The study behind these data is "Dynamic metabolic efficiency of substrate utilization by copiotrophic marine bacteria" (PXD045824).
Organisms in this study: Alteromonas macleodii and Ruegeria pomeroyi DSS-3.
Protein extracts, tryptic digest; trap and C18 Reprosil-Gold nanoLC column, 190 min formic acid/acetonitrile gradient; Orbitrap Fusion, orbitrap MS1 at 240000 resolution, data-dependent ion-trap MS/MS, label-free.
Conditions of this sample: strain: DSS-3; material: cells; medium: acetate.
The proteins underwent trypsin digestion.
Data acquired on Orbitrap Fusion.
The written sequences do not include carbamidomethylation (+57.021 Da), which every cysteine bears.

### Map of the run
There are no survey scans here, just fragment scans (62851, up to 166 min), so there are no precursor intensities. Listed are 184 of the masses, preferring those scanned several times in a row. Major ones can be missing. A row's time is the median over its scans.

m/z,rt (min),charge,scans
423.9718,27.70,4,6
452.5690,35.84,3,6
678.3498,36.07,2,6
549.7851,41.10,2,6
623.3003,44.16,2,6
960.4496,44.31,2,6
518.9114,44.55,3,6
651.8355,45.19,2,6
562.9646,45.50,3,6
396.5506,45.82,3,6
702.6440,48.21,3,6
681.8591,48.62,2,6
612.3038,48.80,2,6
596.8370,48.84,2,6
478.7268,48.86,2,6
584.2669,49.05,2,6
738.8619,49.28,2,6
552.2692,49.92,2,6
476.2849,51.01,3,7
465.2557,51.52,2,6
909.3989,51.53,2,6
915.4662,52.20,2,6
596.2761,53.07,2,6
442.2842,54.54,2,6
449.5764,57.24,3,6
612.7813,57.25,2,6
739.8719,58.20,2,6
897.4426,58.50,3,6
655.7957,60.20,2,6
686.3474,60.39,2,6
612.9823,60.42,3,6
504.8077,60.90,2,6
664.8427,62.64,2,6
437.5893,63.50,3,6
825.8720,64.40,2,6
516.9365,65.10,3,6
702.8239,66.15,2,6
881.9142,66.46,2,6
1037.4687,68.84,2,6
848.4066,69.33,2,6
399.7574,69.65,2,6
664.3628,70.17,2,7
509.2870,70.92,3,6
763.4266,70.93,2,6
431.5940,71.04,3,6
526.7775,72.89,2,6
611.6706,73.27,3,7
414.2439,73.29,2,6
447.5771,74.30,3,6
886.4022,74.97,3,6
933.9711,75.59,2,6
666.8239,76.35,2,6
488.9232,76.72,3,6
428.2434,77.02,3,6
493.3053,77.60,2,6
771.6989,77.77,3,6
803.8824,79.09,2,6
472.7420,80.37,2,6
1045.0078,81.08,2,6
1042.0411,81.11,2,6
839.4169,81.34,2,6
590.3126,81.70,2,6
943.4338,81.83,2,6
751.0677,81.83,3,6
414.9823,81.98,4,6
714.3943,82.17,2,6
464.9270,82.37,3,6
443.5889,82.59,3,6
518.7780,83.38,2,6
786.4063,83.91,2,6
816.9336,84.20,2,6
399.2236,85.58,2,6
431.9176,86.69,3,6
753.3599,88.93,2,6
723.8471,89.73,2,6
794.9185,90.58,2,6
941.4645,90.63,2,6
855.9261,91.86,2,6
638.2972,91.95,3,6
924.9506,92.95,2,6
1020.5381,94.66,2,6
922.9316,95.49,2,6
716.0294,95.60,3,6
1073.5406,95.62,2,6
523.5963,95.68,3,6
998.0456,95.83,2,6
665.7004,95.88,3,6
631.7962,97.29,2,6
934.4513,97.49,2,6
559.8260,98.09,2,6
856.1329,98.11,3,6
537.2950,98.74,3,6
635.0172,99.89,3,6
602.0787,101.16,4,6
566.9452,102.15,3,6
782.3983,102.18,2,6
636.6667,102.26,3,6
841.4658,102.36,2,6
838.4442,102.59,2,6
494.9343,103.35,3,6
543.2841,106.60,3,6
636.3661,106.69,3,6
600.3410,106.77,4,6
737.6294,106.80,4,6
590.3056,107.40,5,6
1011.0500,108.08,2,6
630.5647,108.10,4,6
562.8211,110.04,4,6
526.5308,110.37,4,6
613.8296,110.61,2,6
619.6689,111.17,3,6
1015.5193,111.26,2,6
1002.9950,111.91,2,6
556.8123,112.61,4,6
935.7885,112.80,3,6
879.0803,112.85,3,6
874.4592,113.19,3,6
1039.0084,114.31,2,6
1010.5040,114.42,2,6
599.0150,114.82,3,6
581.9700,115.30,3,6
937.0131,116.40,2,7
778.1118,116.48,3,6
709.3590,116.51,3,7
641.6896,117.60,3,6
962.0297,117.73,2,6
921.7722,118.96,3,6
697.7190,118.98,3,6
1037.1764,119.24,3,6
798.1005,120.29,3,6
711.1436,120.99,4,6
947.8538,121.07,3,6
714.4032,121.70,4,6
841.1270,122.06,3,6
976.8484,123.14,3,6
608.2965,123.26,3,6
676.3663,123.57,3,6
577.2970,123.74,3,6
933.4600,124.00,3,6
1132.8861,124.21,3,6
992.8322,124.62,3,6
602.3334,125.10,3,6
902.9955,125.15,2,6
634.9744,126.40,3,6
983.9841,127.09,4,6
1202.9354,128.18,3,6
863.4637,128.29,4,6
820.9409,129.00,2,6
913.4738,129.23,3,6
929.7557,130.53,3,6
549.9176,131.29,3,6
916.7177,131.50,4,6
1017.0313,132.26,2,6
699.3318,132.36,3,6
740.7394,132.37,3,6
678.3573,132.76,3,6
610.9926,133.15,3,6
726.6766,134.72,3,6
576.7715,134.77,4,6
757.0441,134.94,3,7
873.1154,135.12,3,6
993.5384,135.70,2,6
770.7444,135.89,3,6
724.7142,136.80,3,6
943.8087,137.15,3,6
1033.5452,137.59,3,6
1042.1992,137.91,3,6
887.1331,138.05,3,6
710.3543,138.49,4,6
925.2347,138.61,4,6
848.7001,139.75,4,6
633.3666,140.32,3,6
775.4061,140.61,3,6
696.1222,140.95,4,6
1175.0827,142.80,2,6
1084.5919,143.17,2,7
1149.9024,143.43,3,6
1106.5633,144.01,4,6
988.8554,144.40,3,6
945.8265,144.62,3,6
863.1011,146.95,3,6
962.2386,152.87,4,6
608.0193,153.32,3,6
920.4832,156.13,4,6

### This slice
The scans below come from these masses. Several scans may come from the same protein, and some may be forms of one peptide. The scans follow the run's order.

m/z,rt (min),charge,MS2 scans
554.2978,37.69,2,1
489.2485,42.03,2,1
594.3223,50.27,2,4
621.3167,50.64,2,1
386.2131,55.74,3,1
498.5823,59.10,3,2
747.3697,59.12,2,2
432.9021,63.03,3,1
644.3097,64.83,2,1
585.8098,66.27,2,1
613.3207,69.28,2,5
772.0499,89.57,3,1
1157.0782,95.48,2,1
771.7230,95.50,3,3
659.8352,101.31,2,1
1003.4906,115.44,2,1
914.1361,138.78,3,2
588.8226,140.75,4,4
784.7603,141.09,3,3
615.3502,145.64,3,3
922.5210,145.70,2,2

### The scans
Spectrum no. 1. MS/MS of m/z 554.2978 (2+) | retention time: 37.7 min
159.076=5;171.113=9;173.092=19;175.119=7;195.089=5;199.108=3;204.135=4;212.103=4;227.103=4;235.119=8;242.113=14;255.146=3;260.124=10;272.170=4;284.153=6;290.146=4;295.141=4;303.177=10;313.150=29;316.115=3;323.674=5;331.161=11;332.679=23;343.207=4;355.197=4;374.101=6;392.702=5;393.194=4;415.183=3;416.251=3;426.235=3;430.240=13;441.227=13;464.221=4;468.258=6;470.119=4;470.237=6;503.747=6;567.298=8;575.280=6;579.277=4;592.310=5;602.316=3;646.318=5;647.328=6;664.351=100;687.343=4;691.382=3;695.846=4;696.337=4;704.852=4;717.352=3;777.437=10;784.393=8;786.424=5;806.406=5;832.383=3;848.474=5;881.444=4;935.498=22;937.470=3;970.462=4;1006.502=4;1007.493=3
Marked peaks:
175.119: y1
272.170: y2
343.207: y3
430.240: y4
567.298: y5
284.153: y5 2+
664.351: y6
332.679: y6 2+
777.437: y7
848.474: y8
935.498: y9
468.258: y9 2+
173.092: b2
260.124: b3
331.161: b4
255.146: y2-NH3
647.328: y6-NH3
323.674: y6-H2O 2+
242.113: b3-H2O
313.150: b4-H2O
426.235: b5-H2O
159.076: int(AS)
235.119: int(PH)
Top candidate: TASALPHSAPR
Conf.: 99%
Source protein: Aspartate carbamoyltransferase catalytic subunit (SPO0286, Q5LX76)
Further peaks fit a co-eluting peptide: VAEDVKEMGK (2+), giving b2 171.113, y2 204.135, b4 415.183, y5 592.310, y6 691.382, y7 806.406

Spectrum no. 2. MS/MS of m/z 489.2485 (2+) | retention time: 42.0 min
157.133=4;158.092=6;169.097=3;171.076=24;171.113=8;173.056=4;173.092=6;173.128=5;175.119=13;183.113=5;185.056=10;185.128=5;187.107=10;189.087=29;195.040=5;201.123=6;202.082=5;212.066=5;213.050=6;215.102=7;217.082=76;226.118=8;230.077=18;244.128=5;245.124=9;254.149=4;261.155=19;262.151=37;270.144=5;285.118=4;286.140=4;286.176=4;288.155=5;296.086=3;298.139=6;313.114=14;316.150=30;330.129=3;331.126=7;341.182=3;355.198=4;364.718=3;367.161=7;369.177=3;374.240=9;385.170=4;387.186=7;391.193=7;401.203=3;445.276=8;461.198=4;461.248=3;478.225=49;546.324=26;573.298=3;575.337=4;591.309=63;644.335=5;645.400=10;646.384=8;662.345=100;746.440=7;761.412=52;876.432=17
Marked peaks:
175.119: y1
262.151: y2
391.193: y3
478.225: y4
591.309: y5
662.345: y6
761.412: y7
217.082: b2
316.150: b3
387.186: b4
158.092: y1-NH3
245.124: y2-NH3
461.198: y4-NH3
573.298: y5-H2O
644.335: y6-H2O
298.139: b3-H2O
369.177: b4-H2O
189.087: a2
288.155: a3
157.133: int(AL-CO)
171.113: int(VA)
173.128: int(LS-CO)
183.113: int(LS-H2O)
185.128: int(AL)
187.107: int(DV-CO)
201.123: int(LS)
215.102: int(DV)
286.140: int(DVA)
401.203: int(ALSE)
Top candidate: TDVALSESR
Conf.: 99%
Source protein: Type I secretion outer membrane protein, TolC family (SPO1240, Q5LU19)
Further peaks fit a co-eluting peptide: DNTVTALNK (2+), giving b2 230.077, y2 261.155, b3 331.126, y3 374.240, y4 445.276, y5 546.324, y7 746.440

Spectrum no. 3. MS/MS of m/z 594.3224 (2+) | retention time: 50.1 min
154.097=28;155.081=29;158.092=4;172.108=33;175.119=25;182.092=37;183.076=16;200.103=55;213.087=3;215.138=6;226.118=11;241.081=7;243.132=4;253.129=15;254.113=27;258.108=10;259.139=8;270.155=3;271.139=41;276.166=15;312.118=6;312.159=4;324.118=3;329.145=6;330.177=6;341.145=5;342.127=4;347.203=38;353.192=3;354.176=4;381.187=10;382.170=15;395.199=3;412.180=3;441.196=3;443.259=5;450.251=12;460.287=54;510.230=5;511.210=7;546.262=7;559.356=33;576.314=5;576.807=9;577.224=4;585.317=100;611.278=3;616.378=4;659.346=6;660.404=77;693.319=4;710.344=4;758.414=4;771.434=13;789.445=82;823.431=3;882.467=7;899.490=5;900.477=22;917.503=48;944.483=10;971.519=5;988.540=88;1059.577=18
Marked peaks:
175.119: y1
276.166: y2
347.203: y3
460.287: y4
559.356: y5
660.404: y6
789.445: y7
917.503: y8
988.540: y9
1059.577: y10
200.103: b2
271.139: b3
158.092: y1-NH3
259.139: y2-NH3
330.177: y3-NH3
443.259: y4-NH3
771.434: y7-H2O
899.490: y8-H2O
900.477: y8-NH3
450.251: y8-H2O 2+
971.519: y9-NH3
182.092: b2-H2O
183.076: b2-NH3
253.129: b3-H2O
254.113: b3-NH3
381.187: b4-H2O
382.170: b4-NH3
510.230: b5-H2O
511.210: b5-NH3
611.278: b6-H2O
710.344: b7-H2O
823.431: b8-H2O
172.108: a2
585.317: prec-H2O 2+
258.108: int(QE)
329.145: int(AQE)
Top candidate: QAAQETVLATR
Conf.: 99%
Source protein: Type I secretion outer membrane protein, TolC family (SPO1240, Q5LU19)
Further peaks fit a co-eluting peptide: IEGEVIGGEQR (2+), giving b2 243.132, y5 546.262, y6 659.346, y7 758.414, y9 944.483

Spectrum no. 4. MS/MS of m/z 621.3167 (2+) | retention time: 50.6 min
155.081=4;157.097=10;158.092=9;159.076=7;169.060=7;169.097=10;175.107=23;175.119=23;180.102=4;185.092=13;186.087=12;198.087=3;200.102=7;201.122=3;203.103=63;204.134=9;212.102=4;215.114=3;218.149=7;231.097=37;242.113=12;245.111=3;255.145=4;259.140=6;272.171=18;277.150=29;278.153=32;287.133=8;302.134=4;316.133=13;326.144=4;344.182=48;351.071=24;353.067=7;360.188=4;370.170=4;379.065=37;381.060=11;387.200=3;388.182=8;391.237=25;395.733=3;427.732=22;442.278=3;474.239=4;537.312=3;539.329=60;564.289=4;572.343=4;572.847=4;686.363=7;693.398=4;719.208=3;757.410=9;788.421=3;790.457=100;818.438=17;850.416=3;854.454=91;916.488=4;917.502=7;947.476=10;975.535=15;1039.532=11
Marked peaks:
175.119: y1
272.171: y2
442.278: y4
539.329: y5
686.363: y6
757.410: y7
854.454: y8
427.732: y8 2+
1039.532: y10
203.103: b2
388.182: b4
158.092: y1-NH3
255.145: y2-NH3
790.457: y8-CH4SO
395.733: y8-CH4SO 2+
975.535: y10-CH4SO
185.092: b2-H2O
242.113: b3-H2O
370.170: b4-H2O
175.107: a2
360.188: a4
287.133: int(TGQ)
316.133: int(PAM(+15.99))
Top candidate: TTGQPAM(+15.99)PGLPR
Conf.: 99%
Source protein: Type I secretion outer membrane protein, TolC family (SPO1240, Q5LU19)

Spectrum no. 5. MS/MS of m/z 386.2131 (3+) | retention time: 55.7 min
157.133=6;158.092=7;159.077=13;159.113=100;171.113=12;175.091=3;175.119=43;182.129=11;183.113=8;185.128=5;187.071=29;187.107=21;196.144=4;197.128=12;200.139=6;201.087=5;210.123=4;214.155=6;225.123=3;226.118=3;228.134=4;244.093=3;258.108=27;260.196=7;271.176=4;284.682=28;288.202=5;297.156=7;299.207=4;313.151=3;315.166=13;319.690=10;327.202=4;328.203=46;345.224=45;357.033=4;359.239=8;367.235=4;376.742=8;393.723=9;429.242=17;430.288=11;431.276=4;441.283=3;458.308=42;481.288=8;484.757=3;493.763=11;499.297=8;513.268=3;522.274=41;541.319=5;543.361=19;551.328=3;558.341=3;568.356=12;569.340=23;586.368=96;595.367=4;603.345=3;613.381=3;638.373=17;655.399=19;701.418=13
Marked peaks:
175.119: y1
558.341: y5
655.399: y6
328.203: y6 2+
393.723: y7 2+
429.242: y8 2+
493.763: y9 2+
522.274: y10 2+
171.113: b2
158.092: y1-NH3
541.319: y5-NH3
638.373: y6-NH3
319.690: y6-NH3 2+
484.757: y9-H2O 2+
513.268: y10-H2O 2+
228.134: int(GGL)
258.108: int(GEA)
481.288: int(PGGLR)
Top candidate: LGEAMPGGLRR
Conf.: 98%
Source protein: Probable membrane transporter protein (SPO2354, Q5LQX8)
Further peaks fit a co-eluting peptide: SVQIGIR (2+), giving b2 187.107, y2 288.202, b3 315.166, y3 345.224, y4 458.308, y5 586.368

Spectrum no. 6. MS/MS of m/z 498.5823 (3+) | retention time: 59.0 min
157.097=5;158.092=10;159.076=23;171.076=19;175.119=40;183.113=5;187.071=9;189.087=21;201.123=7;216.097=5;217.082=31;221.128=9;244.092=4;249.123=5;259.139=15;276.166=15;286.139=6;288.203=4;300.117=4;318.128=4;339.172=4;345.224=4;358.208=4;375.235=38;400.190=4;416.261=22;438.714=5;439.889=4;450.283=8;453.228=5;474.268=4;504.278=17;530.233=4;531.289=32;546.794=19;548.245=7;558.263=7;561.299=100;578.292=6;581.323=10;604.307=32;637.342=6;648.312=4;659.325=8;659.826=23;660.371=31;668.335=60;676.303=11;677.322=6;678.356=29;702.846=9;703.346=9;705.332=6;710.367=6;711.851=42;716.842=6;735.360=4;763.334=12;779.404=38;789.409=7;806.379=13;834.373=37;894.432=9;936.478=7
Marked peaks:
175.119: y1
276.166: y2
375.235: y3
504.278: y4
561.299: y5
660.371: y6
789.409: y7
936.478: y8
546.794: y9 2+
604.307: y10 2+
668.335: y11 2+
711.851: y12 2+
159.076: b2
558.263: b5
705.332: b6
834.373: b7
158.092: y1-NH3
358.208: y3-NH3
659.325: y11-H2O 2+
659.826: y11-NH3 2+
702.846: y12-H2O 2+
259.139: a3
806.379: a7
157.097: int(VG)
183.113: int(VT-H2O)
187.071: int(GE)
201.123: int(VT)
216.097: int(SQ)
244.092: int(QD)
286.139: int(EVG)
548.245: int(DRFE)
703.346: y12-H2O 2+ M+1
Top candidate: ASQDRFEVGEVTR
Conf.: 99%
Source protein: Type I secretion outer membrane protein, TolC family (SPO1240, Q5LU19)

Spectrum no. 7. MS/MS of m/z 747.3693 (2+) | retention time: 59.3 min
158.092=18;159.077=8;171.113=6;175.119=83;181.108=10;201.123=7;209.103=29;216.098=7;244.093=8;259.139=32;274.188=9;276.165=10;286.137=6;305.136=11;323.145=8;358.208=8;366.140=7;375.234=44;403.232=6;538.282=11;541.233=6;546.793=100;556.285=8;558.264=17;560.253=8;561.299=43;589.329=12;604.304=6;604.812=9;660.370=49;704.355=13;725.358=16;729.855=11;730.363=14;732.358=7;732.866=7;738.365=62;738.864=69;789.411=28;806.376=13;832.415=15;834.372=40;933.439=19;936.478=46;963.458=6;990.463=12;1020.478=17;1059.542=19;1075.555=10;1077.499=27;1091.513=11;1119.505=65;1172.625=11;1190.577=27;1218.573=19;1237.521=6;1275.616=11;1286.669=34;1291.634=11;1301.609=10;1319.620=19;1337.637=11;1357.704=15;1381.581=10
Same neutral mass as scan 6, at another charge and at about the same time. Shared peaks include scan 6's y2, y3, y5, y6, y7, y8, y9 2+ and y10 2+.
Marked peaks:
175.119: y1
276.165: y2
375.234: y3
561.299: y5
660.370: y6
789.411: y7
936.478: y8
546.793: y9 2+
604.304: y10 2+
159.077: b2
558.264: b5
834.372: b7
933.439: b8
990.463: b9
1119.505: b10
560.253: b10 2+
1218.573: b11
1319.620: b12
158.092: y1-NH3
358.208: y3-NH3
1075.555: y9-NH3
538.282: y9-NH3 2+
1190.577: y10-NH3
541.233: b5-NH3
1301.609: b12-H2O
259.139: a3
806.376: a7
1091.513: a10
1291.634: a12
738.365: prec-H2O 2+
738.864: prec-NH3 2+
201.123: int(VT)
216.098: int(SQ)
244.093: int(QD)
286.137: int(EVG)
Top candidate: ASQDRFEVGEVTR
Conf.: 99%
Source protein: Type I secretion outer membrane protein, TolC family (SPO1240, Q5LU19)

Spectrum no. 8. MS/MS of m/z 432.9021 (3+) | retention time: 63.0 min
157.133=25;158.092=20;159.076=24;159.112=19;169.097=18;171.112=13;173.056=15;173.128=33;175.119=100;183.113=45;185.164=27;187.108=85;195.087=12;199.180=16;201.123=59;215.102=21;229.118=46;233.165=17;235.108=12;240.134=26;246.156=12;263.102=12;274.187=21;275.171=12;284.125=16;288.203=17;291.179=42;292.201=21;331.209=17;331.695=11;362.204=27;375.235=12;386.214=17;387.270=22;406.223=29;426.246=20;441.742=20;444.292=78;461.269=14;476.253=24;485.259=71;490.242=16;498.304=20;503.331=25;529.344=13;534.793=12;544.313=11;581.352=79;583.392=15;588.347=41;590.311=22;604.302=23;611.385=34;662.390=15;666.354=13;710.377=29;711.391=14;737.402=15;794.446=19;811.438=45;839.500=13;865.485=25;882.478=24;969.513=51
Marked peaks:
175.119: y1
288.203: y2
387.270: y3
444.292: y4
581.352: y5
291.179: y5 2+
811.438: y7
406.223: y7 2+
882.478: y8
441.742: y8 2+
969.513: y9
485.259: y9 2+
534.793: y10 2+
229.118: b2
158.092: y1-NH3
476.253: y9-H2O 2+
201.123: a2
159.076: int(SA)
159.112: int(VS-CO)
169.097: int(VS-H2O)
187.108: int(VS)
195.087: int(HG)
215.102: int(DV)
Top candidate: LDVSATEHGVIR
Conf.: 99%
Source protein: Aspartate carbamoyltransferase catalytic subunit (SPO0286, Q5LX76)

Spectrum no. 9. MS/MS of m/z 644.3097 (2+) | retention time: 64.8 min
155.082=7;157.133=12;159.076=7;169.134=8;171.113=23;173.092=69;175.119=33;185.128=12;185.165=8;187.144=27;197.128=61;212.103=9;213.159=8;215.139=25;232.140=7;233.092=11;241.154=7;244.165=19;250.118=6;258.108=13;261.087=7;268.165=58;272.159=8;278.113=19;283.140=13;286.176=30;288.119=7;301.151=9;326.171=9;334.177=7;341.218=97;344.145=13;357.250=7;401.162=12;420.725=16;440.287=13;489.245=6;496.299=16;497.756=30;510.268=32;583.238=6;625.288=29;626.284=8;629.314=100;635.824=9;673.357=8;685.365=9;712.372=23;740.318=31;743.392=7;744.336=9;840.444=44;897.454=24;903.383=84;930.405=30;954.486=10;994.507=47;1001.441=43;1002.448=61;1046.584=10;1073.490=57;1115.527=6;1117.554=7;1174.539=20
Marked peaks:
175.119: y1
510.268: y4
625.288: y5
740.318: y6
903.383: y7
1002.448: y8
1073.490: y9
1174.539: y10
215.139: b2
286.176: b3
197.128: b2-H2O
268.165: b3-H2O
187.144: a2
272.159: int(TAV)
288.119: int(DAT)
334.177: int(AVY)
Top candidate: ITAVYDDATYR
Conf.: 90%
Source protein: YHS domain protein (SPO0281, Q5LX64)
Further peaks fit a co-eluting peptide: TAIAGEDPNWGR (2+), giving b2 173.092, y2 232.140, y5 629.314, y6 744.336, y8 930.405, y9 1001.441

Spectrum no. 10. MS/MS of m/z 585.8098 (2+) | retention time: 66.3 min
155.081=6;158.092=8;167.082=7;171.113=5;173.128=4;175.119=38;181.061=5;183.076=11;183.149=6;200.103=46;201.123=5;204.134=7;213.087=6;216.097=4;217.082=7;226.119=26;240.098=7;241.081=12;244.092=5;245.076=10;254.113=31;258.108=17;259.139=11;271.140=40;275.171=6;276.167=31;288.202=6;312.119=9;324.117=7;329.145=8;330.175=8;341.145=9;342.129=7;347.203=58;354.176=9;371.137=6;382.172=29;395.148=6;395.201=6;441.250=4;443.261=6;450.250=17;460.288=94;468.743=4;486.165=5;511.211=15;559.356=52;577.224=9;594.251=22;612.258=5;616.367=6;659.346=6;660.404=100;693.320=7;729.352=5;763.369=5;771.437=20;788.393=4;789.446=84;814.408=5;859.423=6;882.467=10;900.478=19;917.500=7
Against scan 3, the neutral mass is about 17.03 Da lighter. The peaks in common include scan 3's y1, y2, y3, y4, y5, y6, y7 and y8. Shifted by that mass: that scan's b2 to 183.076, b3 to 254.113.
Marked peaks:
175.119: y1
276.167: y2
347.203: y3
460.288: y4
559.356: y5
660.404: y6
789.446: y7
917.500: y8
183.076: b2
254.113: b3
382.172: b4
511.211: b5
612.258: b6
158.092: y1-NH3
259.139: y2-NH3
330.175: y3-NH3
443.261: y4-NH3
771.437: y7-H2O
900.478: y8-NH3
450.250: y8-H2O 2+
594.251: b6-H2O
693.320: b7-H2O
155.081: a2
226.119: a3
354.176: a4
173.128: int(TV-CO)
200.103: int(AQ)
201.123: int(TV)
240.098: int(QE-H2O)
258.108: int(QE)
271.140: int(AAQ)
329.145: int(AQE)
Top candidate: (-17.03)-QAAQETVLATR
Conf.: 99%
Source protein: Type I secretion outer membrane protein, TolC family (SPO1240, Q5LU19)
Further peaks fit a co-eluting peptide: EMQDEFAVASQNKAEAAQNAGK (4+), giving y2 204.134, y3 275.171, y7 659.346, y8 788.393, y9 859.423

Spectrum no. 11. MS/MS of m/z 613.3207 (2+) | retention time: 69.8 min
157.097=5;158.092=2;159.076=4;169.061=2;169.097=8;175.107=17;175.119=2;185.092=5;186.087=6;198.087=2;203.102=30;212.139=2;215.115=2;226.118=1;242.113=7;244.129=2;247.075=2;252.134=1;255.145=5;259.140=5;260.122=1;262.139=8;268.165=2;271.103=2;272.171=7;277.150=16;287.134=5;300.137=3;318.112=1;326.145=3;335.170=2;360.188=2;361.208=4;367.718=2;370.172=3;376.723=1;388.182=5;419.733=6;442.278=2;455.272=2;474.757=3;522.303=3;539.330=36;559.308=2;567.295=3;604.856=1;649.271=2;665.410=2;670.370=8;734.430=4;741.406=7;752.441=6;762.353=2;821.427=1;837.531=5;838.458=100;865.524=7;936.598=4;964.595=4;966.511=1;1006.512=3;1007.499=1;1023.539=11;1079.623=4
Relative to scan 4, the neutral mass is about 15.99 Da lighter. Shared peaks include scan 4's b2, b4, y1, y2, y4 and y5. Shifted by that mass, divided by the ion's charge: scan 4's y6 to 670.370, y7 to 741.406, y8 to 838.458, y8 2+ to 419.733, y10 to 1023.539.
Marked peaks:
175.119: y1
272.171: y2
442.278: y4
539.330: y5
670.370: y6
741.406: y7
838.458: y8
419.733: y8 2+
966.511: y9
1023.539: y10
203.102: b2
260.122: b3
388.182: b4
158.092: y1-NH3
255.145: y2-NH3
522.303: y5-NH3
821.427: y8-NH3
1006.512: y10-NH3
185.092: b2-H2O
242.113: b3-H2O
370.172: b4-H2O
175.107: a2
360.188: a4
159.076: int(TG)
169.097: int(PA)
186.087: int(GQ)
226.118: int(QP)
268.165: int(PGL)
287.134: int(TGQ)
300.137: int(PAM)
567.295: int(PAMPGL)
Top candidate: TTGQPAMPGLPR
Conf.: 99%
Source protein: Type I secretion outer membrane protein, TolC family (SPO1240, Q5LU19)

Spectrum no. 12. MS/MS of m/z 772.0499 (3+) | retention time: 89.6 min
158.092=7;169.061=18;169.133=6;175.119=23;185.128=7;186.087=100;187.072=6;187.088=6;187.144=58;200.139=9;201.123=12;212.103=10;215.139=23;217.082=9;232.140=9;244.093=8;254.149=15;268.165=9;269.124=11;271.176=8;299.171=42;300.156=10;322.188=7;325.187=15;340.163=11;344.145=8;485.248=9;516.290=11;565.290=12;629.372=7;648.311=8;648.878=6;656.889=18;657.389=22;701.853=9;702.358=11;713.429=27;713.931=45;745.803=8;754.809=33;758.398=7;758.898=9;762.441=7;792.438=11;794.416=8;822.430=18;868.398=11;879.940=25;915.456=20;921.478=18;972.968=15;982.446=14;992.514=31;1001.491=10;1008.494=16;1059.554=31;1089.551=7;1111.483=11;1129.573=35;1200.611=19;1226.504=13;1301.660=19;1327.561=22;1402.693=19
Marked peaks:
175.119: y1
232.140: y2
516.290: y5
629.372: y6
792.438: y7
921.478: y8
992.514: y9
1129.573: y10
565.290: y10 2+
1200.611: y11
1301.660: y12
701.853: y13 2+
758.398: y14 2+
822.430: y16 2+
879.940: y17 2+
915.456: y18 2+
972.968: y19 2+
1008.494: y20 2+
186.087: b2
299.171: b3
169.061: b2-NH3
158.092: a2
271.176: a3
185.128: int(LA)
187.072: int(AD)
187.144: int(LT-CO)
215.139: int(LT)
244.093: int(AN(+0.98)G)
300.156: int(LAD)
187.088: b2 M+1
702.358: y13 2+ M+1
758.898: y14 2+ M+1
Top candidate: ANLADAN(+0.98)GALTTAHAEYINAVGR
Conf.: 98%
Source protein: Type I secretion outer membrane protein, TolC family (SPO1240, Q5LU19)

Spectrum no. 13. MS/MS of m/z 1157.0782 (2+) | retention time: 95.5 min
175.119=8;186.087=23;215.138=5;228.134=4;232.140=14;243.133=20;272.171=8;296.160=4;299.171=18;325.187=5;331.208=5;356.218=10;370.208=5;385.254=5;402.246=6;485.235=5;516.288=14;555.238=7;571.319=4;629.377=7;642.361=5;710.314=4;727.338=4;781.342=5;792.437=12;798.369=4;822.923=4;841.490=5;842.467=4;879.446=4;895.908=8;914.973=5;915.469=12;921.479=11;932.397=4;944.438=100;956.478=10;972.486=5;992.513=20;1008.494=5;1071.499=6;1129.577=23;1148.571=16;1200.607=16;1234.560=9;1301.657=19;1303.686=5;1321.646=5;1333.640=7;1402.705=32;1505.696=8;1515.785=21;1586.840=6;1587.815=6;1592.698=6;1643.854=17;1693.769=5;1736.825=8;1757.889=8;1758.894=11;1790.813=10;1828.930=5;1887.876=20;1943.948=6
Against scan 12, this peptide measures about 0.99 Da lighter. The peaks in common include scan 12's y5, y6, y7, y8, y9, y10, y11 and y12. Shifted by that mass, divided by the ion's charge: that scan's y17 2+ to 879.446, y18 2+ to 914.973, y19 2+ to 972.486.
Marked peaks:
175.119: y1
232.140: y2
331.208: y3
402.246: y4
516.288: y5
629.377: y6
792.437: y7
921.479: y8
992.513: y9
1129.577: y10
1200.607: y11
1301.657: y12
1402.705: y13
1515.785: y14
1586.840: y15
1643.854: y16
1757.889: y17
879.446: y17 2+
1828.930: y18
914.973: y18 2+
1943.948: y19
972.486: y19 2+
186.087: b2
299.171: b3
370.208: b4
485.235: b5
727.338: b8
798.369: b9
1321.646: b14
710.314: b8-NH3
781.342: b9-NH3
1148.571: prec-NH3 2+
215.138: int(LT)
228.134: int(NL)
915.469: y18 2+ M+1
1758.894: y17 M+1
Top candidate: ANLADANGALTTAHAEYINAVGR
Conf.: 99%
Source protein: Type I secretion outer membrane protein, TolC family (SPO1240, Q5LU19)

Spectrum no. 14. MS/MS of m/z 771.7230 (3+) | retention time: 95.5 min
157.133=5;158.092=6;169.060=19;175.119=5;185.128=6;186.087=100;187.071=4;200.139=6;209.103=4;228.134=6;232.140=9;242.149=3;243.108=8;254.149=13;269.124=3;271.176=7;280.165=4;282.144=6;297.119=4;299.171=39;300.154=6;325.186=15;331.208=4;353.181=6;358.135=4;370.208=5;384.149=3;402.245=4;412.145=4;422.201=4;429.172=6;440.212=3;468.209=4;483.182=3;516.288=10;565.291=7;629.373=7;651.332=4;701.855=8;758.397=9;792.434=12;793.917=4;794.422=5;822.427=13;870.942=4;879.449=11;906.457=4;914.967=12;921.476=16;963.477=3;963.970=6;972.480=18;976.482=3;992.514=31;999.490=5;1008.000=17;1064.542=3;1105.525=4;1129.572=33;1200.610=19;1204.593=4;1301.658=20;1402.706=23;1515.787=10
The same neutral mass as scan 13, at another charge and at about the same time. The peaks in common include scan 13's y10, y11, y12, y13, y14, y17 2+, y18 2+ and y19 2+.
Marked peaks:
175.119: y1
232.140: y2
331.208: y3
402.245: y4
516.288: y5
629.373: y6
792.434: y7
921.476: y8
992.514: y9
1129.572: y10
565.291: y10 2+
1200.610: y11
1301.658: y12
651.332: y12 2+
1402.706: y13
701.855: y13 2+
1515.787: y14
758.397: y14 2+
793.917: y15 2+
822.427: y16 2+
879.449: y17 2+
914.967: y18 2+
972.480: y19 2+
1008.000: y20 2+
1064.542: y21 2+
186.087: b2
299.171: b3
370.208: b4
870.942: y17-NH3 2+
906.457: y18-NH3 2+
963.477: y19-H2O 2+
963.970: y19-NH3 2+
999.490: y20-NH3 2+
169.060: b2-NH3
282.144: b3-NH3
353.181: b4-NH3
468.209: b5-NH3
158.092: a2
271.176: a3
157.133: int(LA-CO)
185.128: int(LA)
187.071: int(AD)
200.139: int(NL-CO)
209.103: int(AH)
228.134: int(NL)
242.149: int(GAL)
243.108: int(ANG)
300.154: int(LAD)
358.135: int(DANG)
794.422: y15 2+ M+1
Top candidate: ANLADANGALTTAHAEYINAVGR
Conf.: 99%
Source protein: Type I secretion outer membrane protein, TolC family (SPO1240, Q5LU19)

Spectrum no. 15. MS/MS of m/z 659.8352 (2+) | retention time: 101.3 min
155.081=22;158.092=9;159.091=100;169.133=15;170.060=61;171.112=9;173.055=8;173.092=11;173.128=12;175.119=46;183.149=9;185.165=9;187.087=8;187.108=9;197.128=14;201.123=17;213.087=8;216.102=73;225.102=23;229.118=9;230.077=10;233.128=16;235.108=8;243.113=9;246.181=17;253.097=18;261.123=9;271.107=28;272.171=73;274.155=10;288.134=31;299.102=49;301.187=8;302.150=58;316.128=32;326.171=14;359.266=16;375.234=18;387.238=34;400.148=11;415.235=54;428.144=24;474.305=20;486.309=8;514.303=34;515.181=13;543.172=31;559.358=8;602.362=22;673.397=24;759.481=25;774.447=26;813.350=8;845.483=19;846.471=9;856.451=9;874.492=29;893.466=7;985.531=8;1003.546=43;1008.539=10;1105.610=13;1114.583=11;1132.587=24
Marked peaks:
246.181: y2
359.266: y3
759.481: y7
874.492: y8
1003.546: y9
1132.587: y10
316.128: b2
813.350: b7
985.531: y9-H2O
1114.583: y10-H2O
288.134: a2
302.150: int(PGF)
415.235: int(PGFI)
514.303: int(PGFIV)
159.091: Imm-W
Top candidate: WEEDVPGFIVK
Conf.: 99%
Source protein: YHS domain protein (SPO0281, Q5LX64)

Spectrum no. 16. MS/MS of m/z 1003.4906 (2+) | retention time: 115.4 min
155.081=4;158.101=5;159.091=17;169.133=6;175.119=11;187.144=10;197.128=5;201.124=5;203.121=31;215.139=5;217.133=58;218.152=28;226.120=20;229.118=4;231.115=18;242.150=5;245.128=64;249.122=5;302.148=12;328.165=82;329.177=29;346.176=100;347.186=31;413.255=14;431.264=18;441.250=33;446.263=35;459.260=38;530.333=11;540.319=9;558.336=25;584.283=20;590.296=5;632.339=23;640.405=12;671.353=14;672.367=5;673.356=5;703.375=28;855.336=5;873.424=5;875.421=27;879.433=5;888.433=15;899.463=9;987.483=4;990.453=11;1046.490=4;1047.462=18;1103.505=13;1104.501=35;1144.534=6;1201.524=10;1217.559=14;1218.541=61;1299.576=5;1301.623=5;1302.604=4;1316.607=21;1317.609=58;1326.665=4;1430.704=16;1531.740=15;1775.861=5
Marked peaks: -
Top candidate: unassigned
Several fragments fit a peptide of similar m/z: M(+15.99)VPFSIVNGGNGDAWVEAK (2+), giving y2 218.152, y4 446.263, y5 632.339, y6 703.375, y8 875.421, y10 1046.490, y11 1103.505, y12 1217.559

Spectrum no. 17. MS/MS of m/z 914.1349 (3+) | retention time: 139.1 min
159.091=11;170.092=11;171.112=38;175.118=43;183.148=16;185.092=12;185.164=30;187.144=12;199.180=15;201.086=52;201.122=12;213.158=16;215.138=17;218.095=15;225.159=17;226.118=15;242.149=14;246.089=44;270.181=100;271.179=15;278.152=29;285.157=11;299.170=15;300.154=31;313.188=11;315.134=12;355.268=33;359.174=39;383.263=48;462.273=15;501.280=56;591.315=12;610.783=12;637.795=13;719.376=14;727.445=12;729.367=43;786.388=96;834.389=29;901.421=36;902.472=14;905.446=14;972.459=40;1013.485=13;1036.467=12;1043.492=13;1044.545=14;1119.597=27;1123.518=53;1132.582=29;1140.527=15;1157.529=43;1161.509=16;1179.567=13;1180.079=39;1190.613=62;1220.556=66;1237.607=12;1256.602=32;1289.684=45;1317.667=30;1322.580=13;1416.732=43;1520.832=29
Marked peaks: -
Top candidate: not identified

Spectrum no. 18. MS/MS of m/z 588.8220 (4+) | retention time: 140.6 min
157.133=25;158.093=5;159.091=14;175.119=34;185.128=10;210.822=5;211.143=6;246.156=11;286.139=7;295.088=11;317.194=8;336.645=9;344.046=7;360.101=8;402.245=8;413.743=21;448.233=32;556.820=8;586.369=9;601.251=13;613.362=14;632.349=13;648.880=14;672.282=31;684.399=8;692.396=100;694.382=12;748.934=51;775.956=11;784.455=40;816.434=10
Marked peaks:
175.119: y1
246.156: y2
556.820: y9 2+
613.362: y10 2+
648.880: y11 2+
692.396: y12 2+
748.934: y13 2+
784.455: y14 2+
601.251: b6
672.282: b7
158.093: y1-NH3
157.133: int(AI-CO)
185.128: int(AI)
211.143: int(PI)
286.139: int(DVA)
360.101: int(DED)
159.091: Imm-W
Top candidate: AADEDVAIALSALRPIVNWTAR
Conf.: 90%
Source protein: Type I secretion outer membrane protein, TolC family (SPO1240, Q5LU19)

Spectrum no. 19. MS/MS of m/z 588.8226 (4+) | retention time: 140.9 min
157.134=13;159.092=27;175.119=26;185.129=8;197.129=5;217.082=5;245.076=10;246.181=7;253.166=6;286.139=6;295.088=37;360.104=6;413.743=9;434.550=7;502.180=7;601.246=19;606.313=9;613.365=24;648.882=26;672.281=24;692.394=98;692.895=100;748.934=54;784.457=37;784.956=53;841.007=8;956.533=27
Same precursor as scan 18 and at about the same time. Recurring here: that scan's b6, b7, y1, y10 2+, y11 2+, y12 2+, y13 2+ and y14 2+.
Marked peaks:
175.119: y1
956.533: y8
613.365: y10 2+
648.882: y11 2+
692.394: y12 2+
748.934: y13 2+
784.457: y14 2+
841.007: y15 2+
502.180: b5
601.246: b6
672.281: b7
157.134: int(AI-CO)
185.129: int(AI)
217.082: int(DE-CO)
245.076: int(DE)
286.139: int(DVA)
360.104: int(DED)
159.092: Imm-W
692.895: y12 2+ M+1
784.956: y14 2+ M+1
Top candidate: AADEDVAIALSALRPIVNWTAR
Conf.: 90%
Source protein: Type I secretion outer membrane protein, TolC family (SPO1240, Q5LU19)

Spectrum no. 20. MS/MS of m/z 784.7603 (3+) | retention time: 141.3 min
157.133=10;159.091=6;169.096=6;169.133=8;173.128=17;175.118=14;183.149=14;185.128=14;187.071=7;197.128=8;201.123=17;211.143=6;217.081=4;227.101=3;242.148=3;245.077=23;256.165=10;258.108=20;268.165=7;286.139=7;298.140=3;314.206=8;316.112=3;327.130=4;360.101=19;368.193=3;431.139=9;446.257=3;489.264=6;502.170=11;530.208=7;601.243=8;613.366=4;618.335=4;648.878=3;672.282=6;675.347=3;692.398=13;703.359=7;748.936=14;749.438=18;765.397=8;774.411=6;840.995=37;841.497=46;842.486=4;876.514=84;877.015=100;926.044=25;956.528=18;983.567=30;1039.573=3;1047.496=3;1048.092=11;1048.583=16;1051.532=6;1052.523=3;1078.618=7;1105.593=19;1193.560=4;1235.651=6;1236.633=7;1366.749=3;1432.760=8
The same neutral mass as scan 18, at another charge. Shared peaks include that scan's b6, b7, y1, y10 2+, y11 2+, y12 2+ and y13 2+.
Marked peaks:
175.118: y1
956.528: y8
613.366: y10 2+
648.878: y11 2+
692.398: y12 2+
748.936: y13 2+
840.995: y15 2+
876.514: y16 2+
926.044: y17 2+
983.567: y18 2+
1048.092: y19 2+
1105.593: y20 2+
258.108: b3
502.170: b5
601.243: b6
672.282: b7
1366.749: y12-NH3
1039.573: y19-NH3 2+
173.128: int(LS-CO)
183.149: int(PI-CO)
187.071: int(AD)
201.123: int(LS)
211.143: int(PI)
217.081: int(DE-CO)
245.077: int(DE)
286.139: int(DVA)
316.112: int(ADE)
360.101: int(DED)
431.139: int(ADED)
159.091: Imm-W
749.438: y13 2+ M+1
841.497: y15 2+ M+1
877.015: y16 2+ M+1
Top candidate: AADEDVAIALSALRPIVNWTAR
Conf.: 99%
Source protein: Type I secretion outer membrane protein, TolC family (SPO1240, Q5LU19)
Further peaks fit a co-eluting peptide: ALAEAYPAAQAVFDEVDAALGEK (3+), giving b2 185.128, b3 256.165, y4 446.257, y7 703.359, y11 1193.560

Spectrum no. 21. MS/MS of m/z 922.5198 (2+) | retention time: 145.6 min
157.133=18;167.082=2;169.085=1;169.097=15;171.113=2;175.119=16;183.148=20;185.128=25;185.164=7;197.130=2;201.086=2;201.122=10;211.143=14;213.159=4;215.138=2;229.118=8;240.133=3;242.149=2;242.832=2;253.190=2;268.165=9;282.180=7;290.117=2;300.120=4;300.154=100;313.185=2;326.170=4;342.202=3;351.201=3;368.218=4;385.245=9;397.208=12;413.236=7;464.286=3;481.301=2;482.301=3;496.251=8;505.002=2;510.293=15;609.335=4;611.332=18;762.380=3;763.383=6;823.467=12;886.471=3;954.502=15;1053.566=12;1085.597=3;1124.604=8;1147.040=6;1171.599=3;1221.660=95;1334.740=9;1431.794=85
Marked peaks:
175.119: y1
496.251: y4
609.335: y5
823.467: y7
954.502: y8
1053.566: y9
1124.604: y10
1221.660: y11
611.332: y11 2+
1334.740: y12
1431.794: y13
185.128: b2
300.154: b3
413.236: b4
510.293: b5
157.133: a2
385.245: a4
169.097: int(PA)
171.113: int(AV)
183.148: int(LP-CO)
201.122: int(LD-CO)
211.143: int(LP)
215.138: int(TL)
229.118: int(LD)
268.165: int(PAV)
282.180: int(LPA)
326.170: int(DLP)
342.202: int(LDL)
Top candidate: ALDLPLPAVMTLIGTYR
Conf.: 99%
Source protein: Aspartate carbamoyltransferase catalytic subunit (SPO0286, Q5LX76)

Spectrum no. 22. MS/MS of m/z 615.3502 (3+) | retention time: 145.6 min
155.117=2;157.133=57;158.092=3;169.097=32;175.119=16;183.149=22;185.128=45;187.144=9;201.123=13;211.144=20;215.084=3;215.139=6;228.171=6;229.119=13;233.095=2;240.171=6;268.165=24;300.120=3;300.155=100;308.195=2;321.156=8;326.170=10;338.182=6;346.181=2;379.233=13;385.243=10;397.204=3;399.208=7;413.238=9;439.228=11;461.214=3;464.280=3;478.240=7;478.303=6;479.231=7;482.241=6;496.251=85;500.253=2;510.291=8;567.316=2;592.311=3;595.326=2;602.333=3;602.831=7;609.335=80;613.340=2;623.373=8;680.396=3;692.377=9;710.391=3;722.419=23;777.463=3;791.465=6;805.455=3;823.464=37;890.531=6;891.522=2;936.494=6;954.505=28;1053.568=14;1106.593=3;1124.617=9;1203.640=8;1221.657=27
Same neutral mass as scan 21, in a different charge state and at about the same time. The peaks in common include scan 21's y1, y4, y5, y7, y8, y9, y10 and y11.
Marked peaks:
175.119: y1
338.182: y2
439.228: y3
496.251: y4
609.335: y5
722.419: y6
823.464: y7
954.505: y8
1053.568: y9
1124.617: y10
1221.657: y11
185.128: b2
300.155: b3
413.238: b4
510.291: b5
623.373: b6
791.465: b8
890.531: b9
158.092: y1-NH3
321.156: y2-NH3
478.240: y4-H2O
592.311: y5-NH3
805.455: y7-H2O
936.494: y8-H2O
1106.593: y10-H2O
602.333: y11-H2O 2+
157.133: a2
385.243: a4
169.097: int(PA)
183.149: int(LP-CO)
187.144: int(TL-CO)
201.123: int(LD-CO)
211.144: int(LP)
215.084: int(MT-H2O)
215.139: int(TL)
229.119: int(LD)
233.095: int(MT)
268.165: int(PAV)
308.195: int(PLP)
326.170: int(DLP)
346.181: int(MTL)
379.233: int(PLPA)
399.208: int(PAVM)
478.303: int(PLPAV)
500.253: int(PAVMT)
613.340: int(PAVMTL)
Top candidate: ALDLPLPAVMTLIGTYR
Conf.: 99%
Source protein: Aspartate carbamoyltransferase catalytic subunit (SPO0286, Q5LX76)

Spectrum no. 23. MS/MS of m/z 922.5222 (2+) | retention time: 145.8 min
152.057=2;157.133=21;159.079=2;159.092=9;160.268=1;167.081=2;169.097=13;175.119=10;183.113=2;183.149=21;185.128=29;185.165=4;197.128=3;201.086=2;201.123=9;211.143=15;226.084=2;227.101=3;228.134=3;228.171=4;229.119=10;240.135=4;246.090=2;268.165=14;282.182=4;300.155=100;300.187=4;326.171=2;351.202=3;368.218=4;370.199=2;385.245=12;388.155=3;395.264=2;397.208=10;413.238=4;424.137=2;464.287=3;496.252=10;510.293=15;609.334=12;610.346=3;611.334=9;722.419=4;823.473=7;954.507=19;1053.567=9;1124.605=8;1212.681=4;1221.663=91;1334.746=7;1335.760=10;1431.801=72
Same neutral mass as scan 22, at another charge and at about the same time. Shared peaks include scan 22's y4, y5, y6, y7, y8, y9, y10 and y11.
Marked peaks:
175.119: y1
496.252: y4
609.334: y5
722.419: y6
823.473: y7
954.507: y8
1053.567: y9
1124.605: y10
1221.663: y11
611.334: y11 2+
1334.746: y12
1431.801: y13
185.128: b2
300.155: b3
413.238: b4
510.293: b5
157.133: a2
385.245: a4
169.097: int(PA)
183.149: int(LP-CO)
201.123: int(LD-CO)
211.143: int(LP)
229.119: int(LD)
268.165: int(PAV)
282.182: int(LPA)
326.171: int(DLP)
1335.760: y12 M+1
Top candidate: ALDLPLPAVMTLIGTYR
Conf.: 99%
Source protein: Aspartate carbamoyltransferase catalytic subunit (SPO0286, Q5LX76)

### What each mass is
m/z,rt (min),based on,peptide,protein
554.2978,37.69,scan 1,TASALPHSAPR,Aspartate carbamoyltransferase catalytic subunit (Q5LX76)
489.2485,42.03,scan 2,TDVALSESR,"Type I secretion outer membrane protein, TolC family (Q5LU19)"
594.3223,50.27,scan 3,QAAQETVLATR,"Type I secretion outer membrane protein, TolC family (Q5LU19)"
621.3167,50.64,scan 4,TTGQPAM(+15.99)PGLPR,"Type I secretion outer membrane protein, TolC family (Q5LU19)"
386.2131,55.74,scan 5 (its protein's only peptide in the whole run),LGEAMPGGLRR,Probable membrane transporter protein (Q5LQX8) (rests on one peptide)
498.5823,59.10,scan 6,ASQDRFEVGEVTR,"Type I secretion outer membrane protein, TolC family (Q5LU19)"
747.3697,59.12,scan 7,ASQDRFEVGEVTR,"Type I secretion outer membrane protein, TolC family (Q5LU19)"
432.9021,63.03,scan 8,LDVSATEHGVIR,Aspartate carbamoyltransferase catalytic subunit (Q5LX76)
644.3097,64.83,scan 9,ITAVYDDATYR,YHS domain protein (Q5LX64)
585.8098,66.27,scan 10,(-17.03)-QAAQETVLATR,"Type I secretion outer membrane protein, TolC family (Q5LU19)"
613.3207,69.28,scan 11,TTGQPAMPGLPR,"Type I secretion outer membrane protein, TolC family (Q5LU19)"
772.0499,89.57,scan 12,ANLADAN(+0.98)GALTTAHAEYINAVGR,"Type I secretion outer membrane protein, TolC family (Q5LU19)"
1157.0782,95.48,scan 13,ANLADANGALTTAHAEYINAVGR,"Type I secretion outer membrane protein, TolC family (Q5LU19)"
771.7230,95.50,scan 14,ANLADANGALTTAHAEYINAVGR,"Type I secretion outer membrane protein, TolC family (Q5LU19)"
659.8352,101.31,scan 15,WEEDVPGFIVK,YHS domain protein (Q5LX64)
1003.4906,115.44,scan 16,unassigned,-
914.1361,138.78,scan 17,unassigned,-
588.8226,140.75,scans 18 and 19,AADEDVAIALSALRPIVNWTAR,"Type I secretion outer membrane protein, TolC family (Q5LU19)"
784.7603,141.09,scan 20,AADEDVAIALSALRPIVNWTAR,"Type I secretion outer membrane protein, TolC family (Q5LU19)"
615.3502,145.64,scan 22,ALDLPLPAVMTLIGTYR,Aspartate carbamoyltransferase catalytic subunit (Q5LX76)
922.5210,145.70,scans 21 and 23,ALDLPLPAVMTLIGTYR,Aspartate carbamoyltransferase catalytic subunit (Q5LX76)

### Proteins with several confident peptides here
- Scans 1, 8, 21, 22 and 23: 3 peptides of Aspartate carbamoyltransferase catalytic subunit (SPO0286, Q5LX76). These scans cover residues 4-15, 101-117 and 130-140 of its 174 residues.
- Scans 2, 3, 4, 6, 7, 10, 11, 12, 13, 14, 18, 19 and 20: 6 peptides of Type I secretion outer membrane protein, TolC family (SPO1240, Q5LU19). These scans cover residues 57-78, 121-131, 175-196, 202-224 and 229-240 of its 472 residues.
- Scans 9 and 15: 2 peptides of YHS domain protein (SPO0281, Q5LX64). These scans cover residues 58-68 and 129-139 of its 157 residues.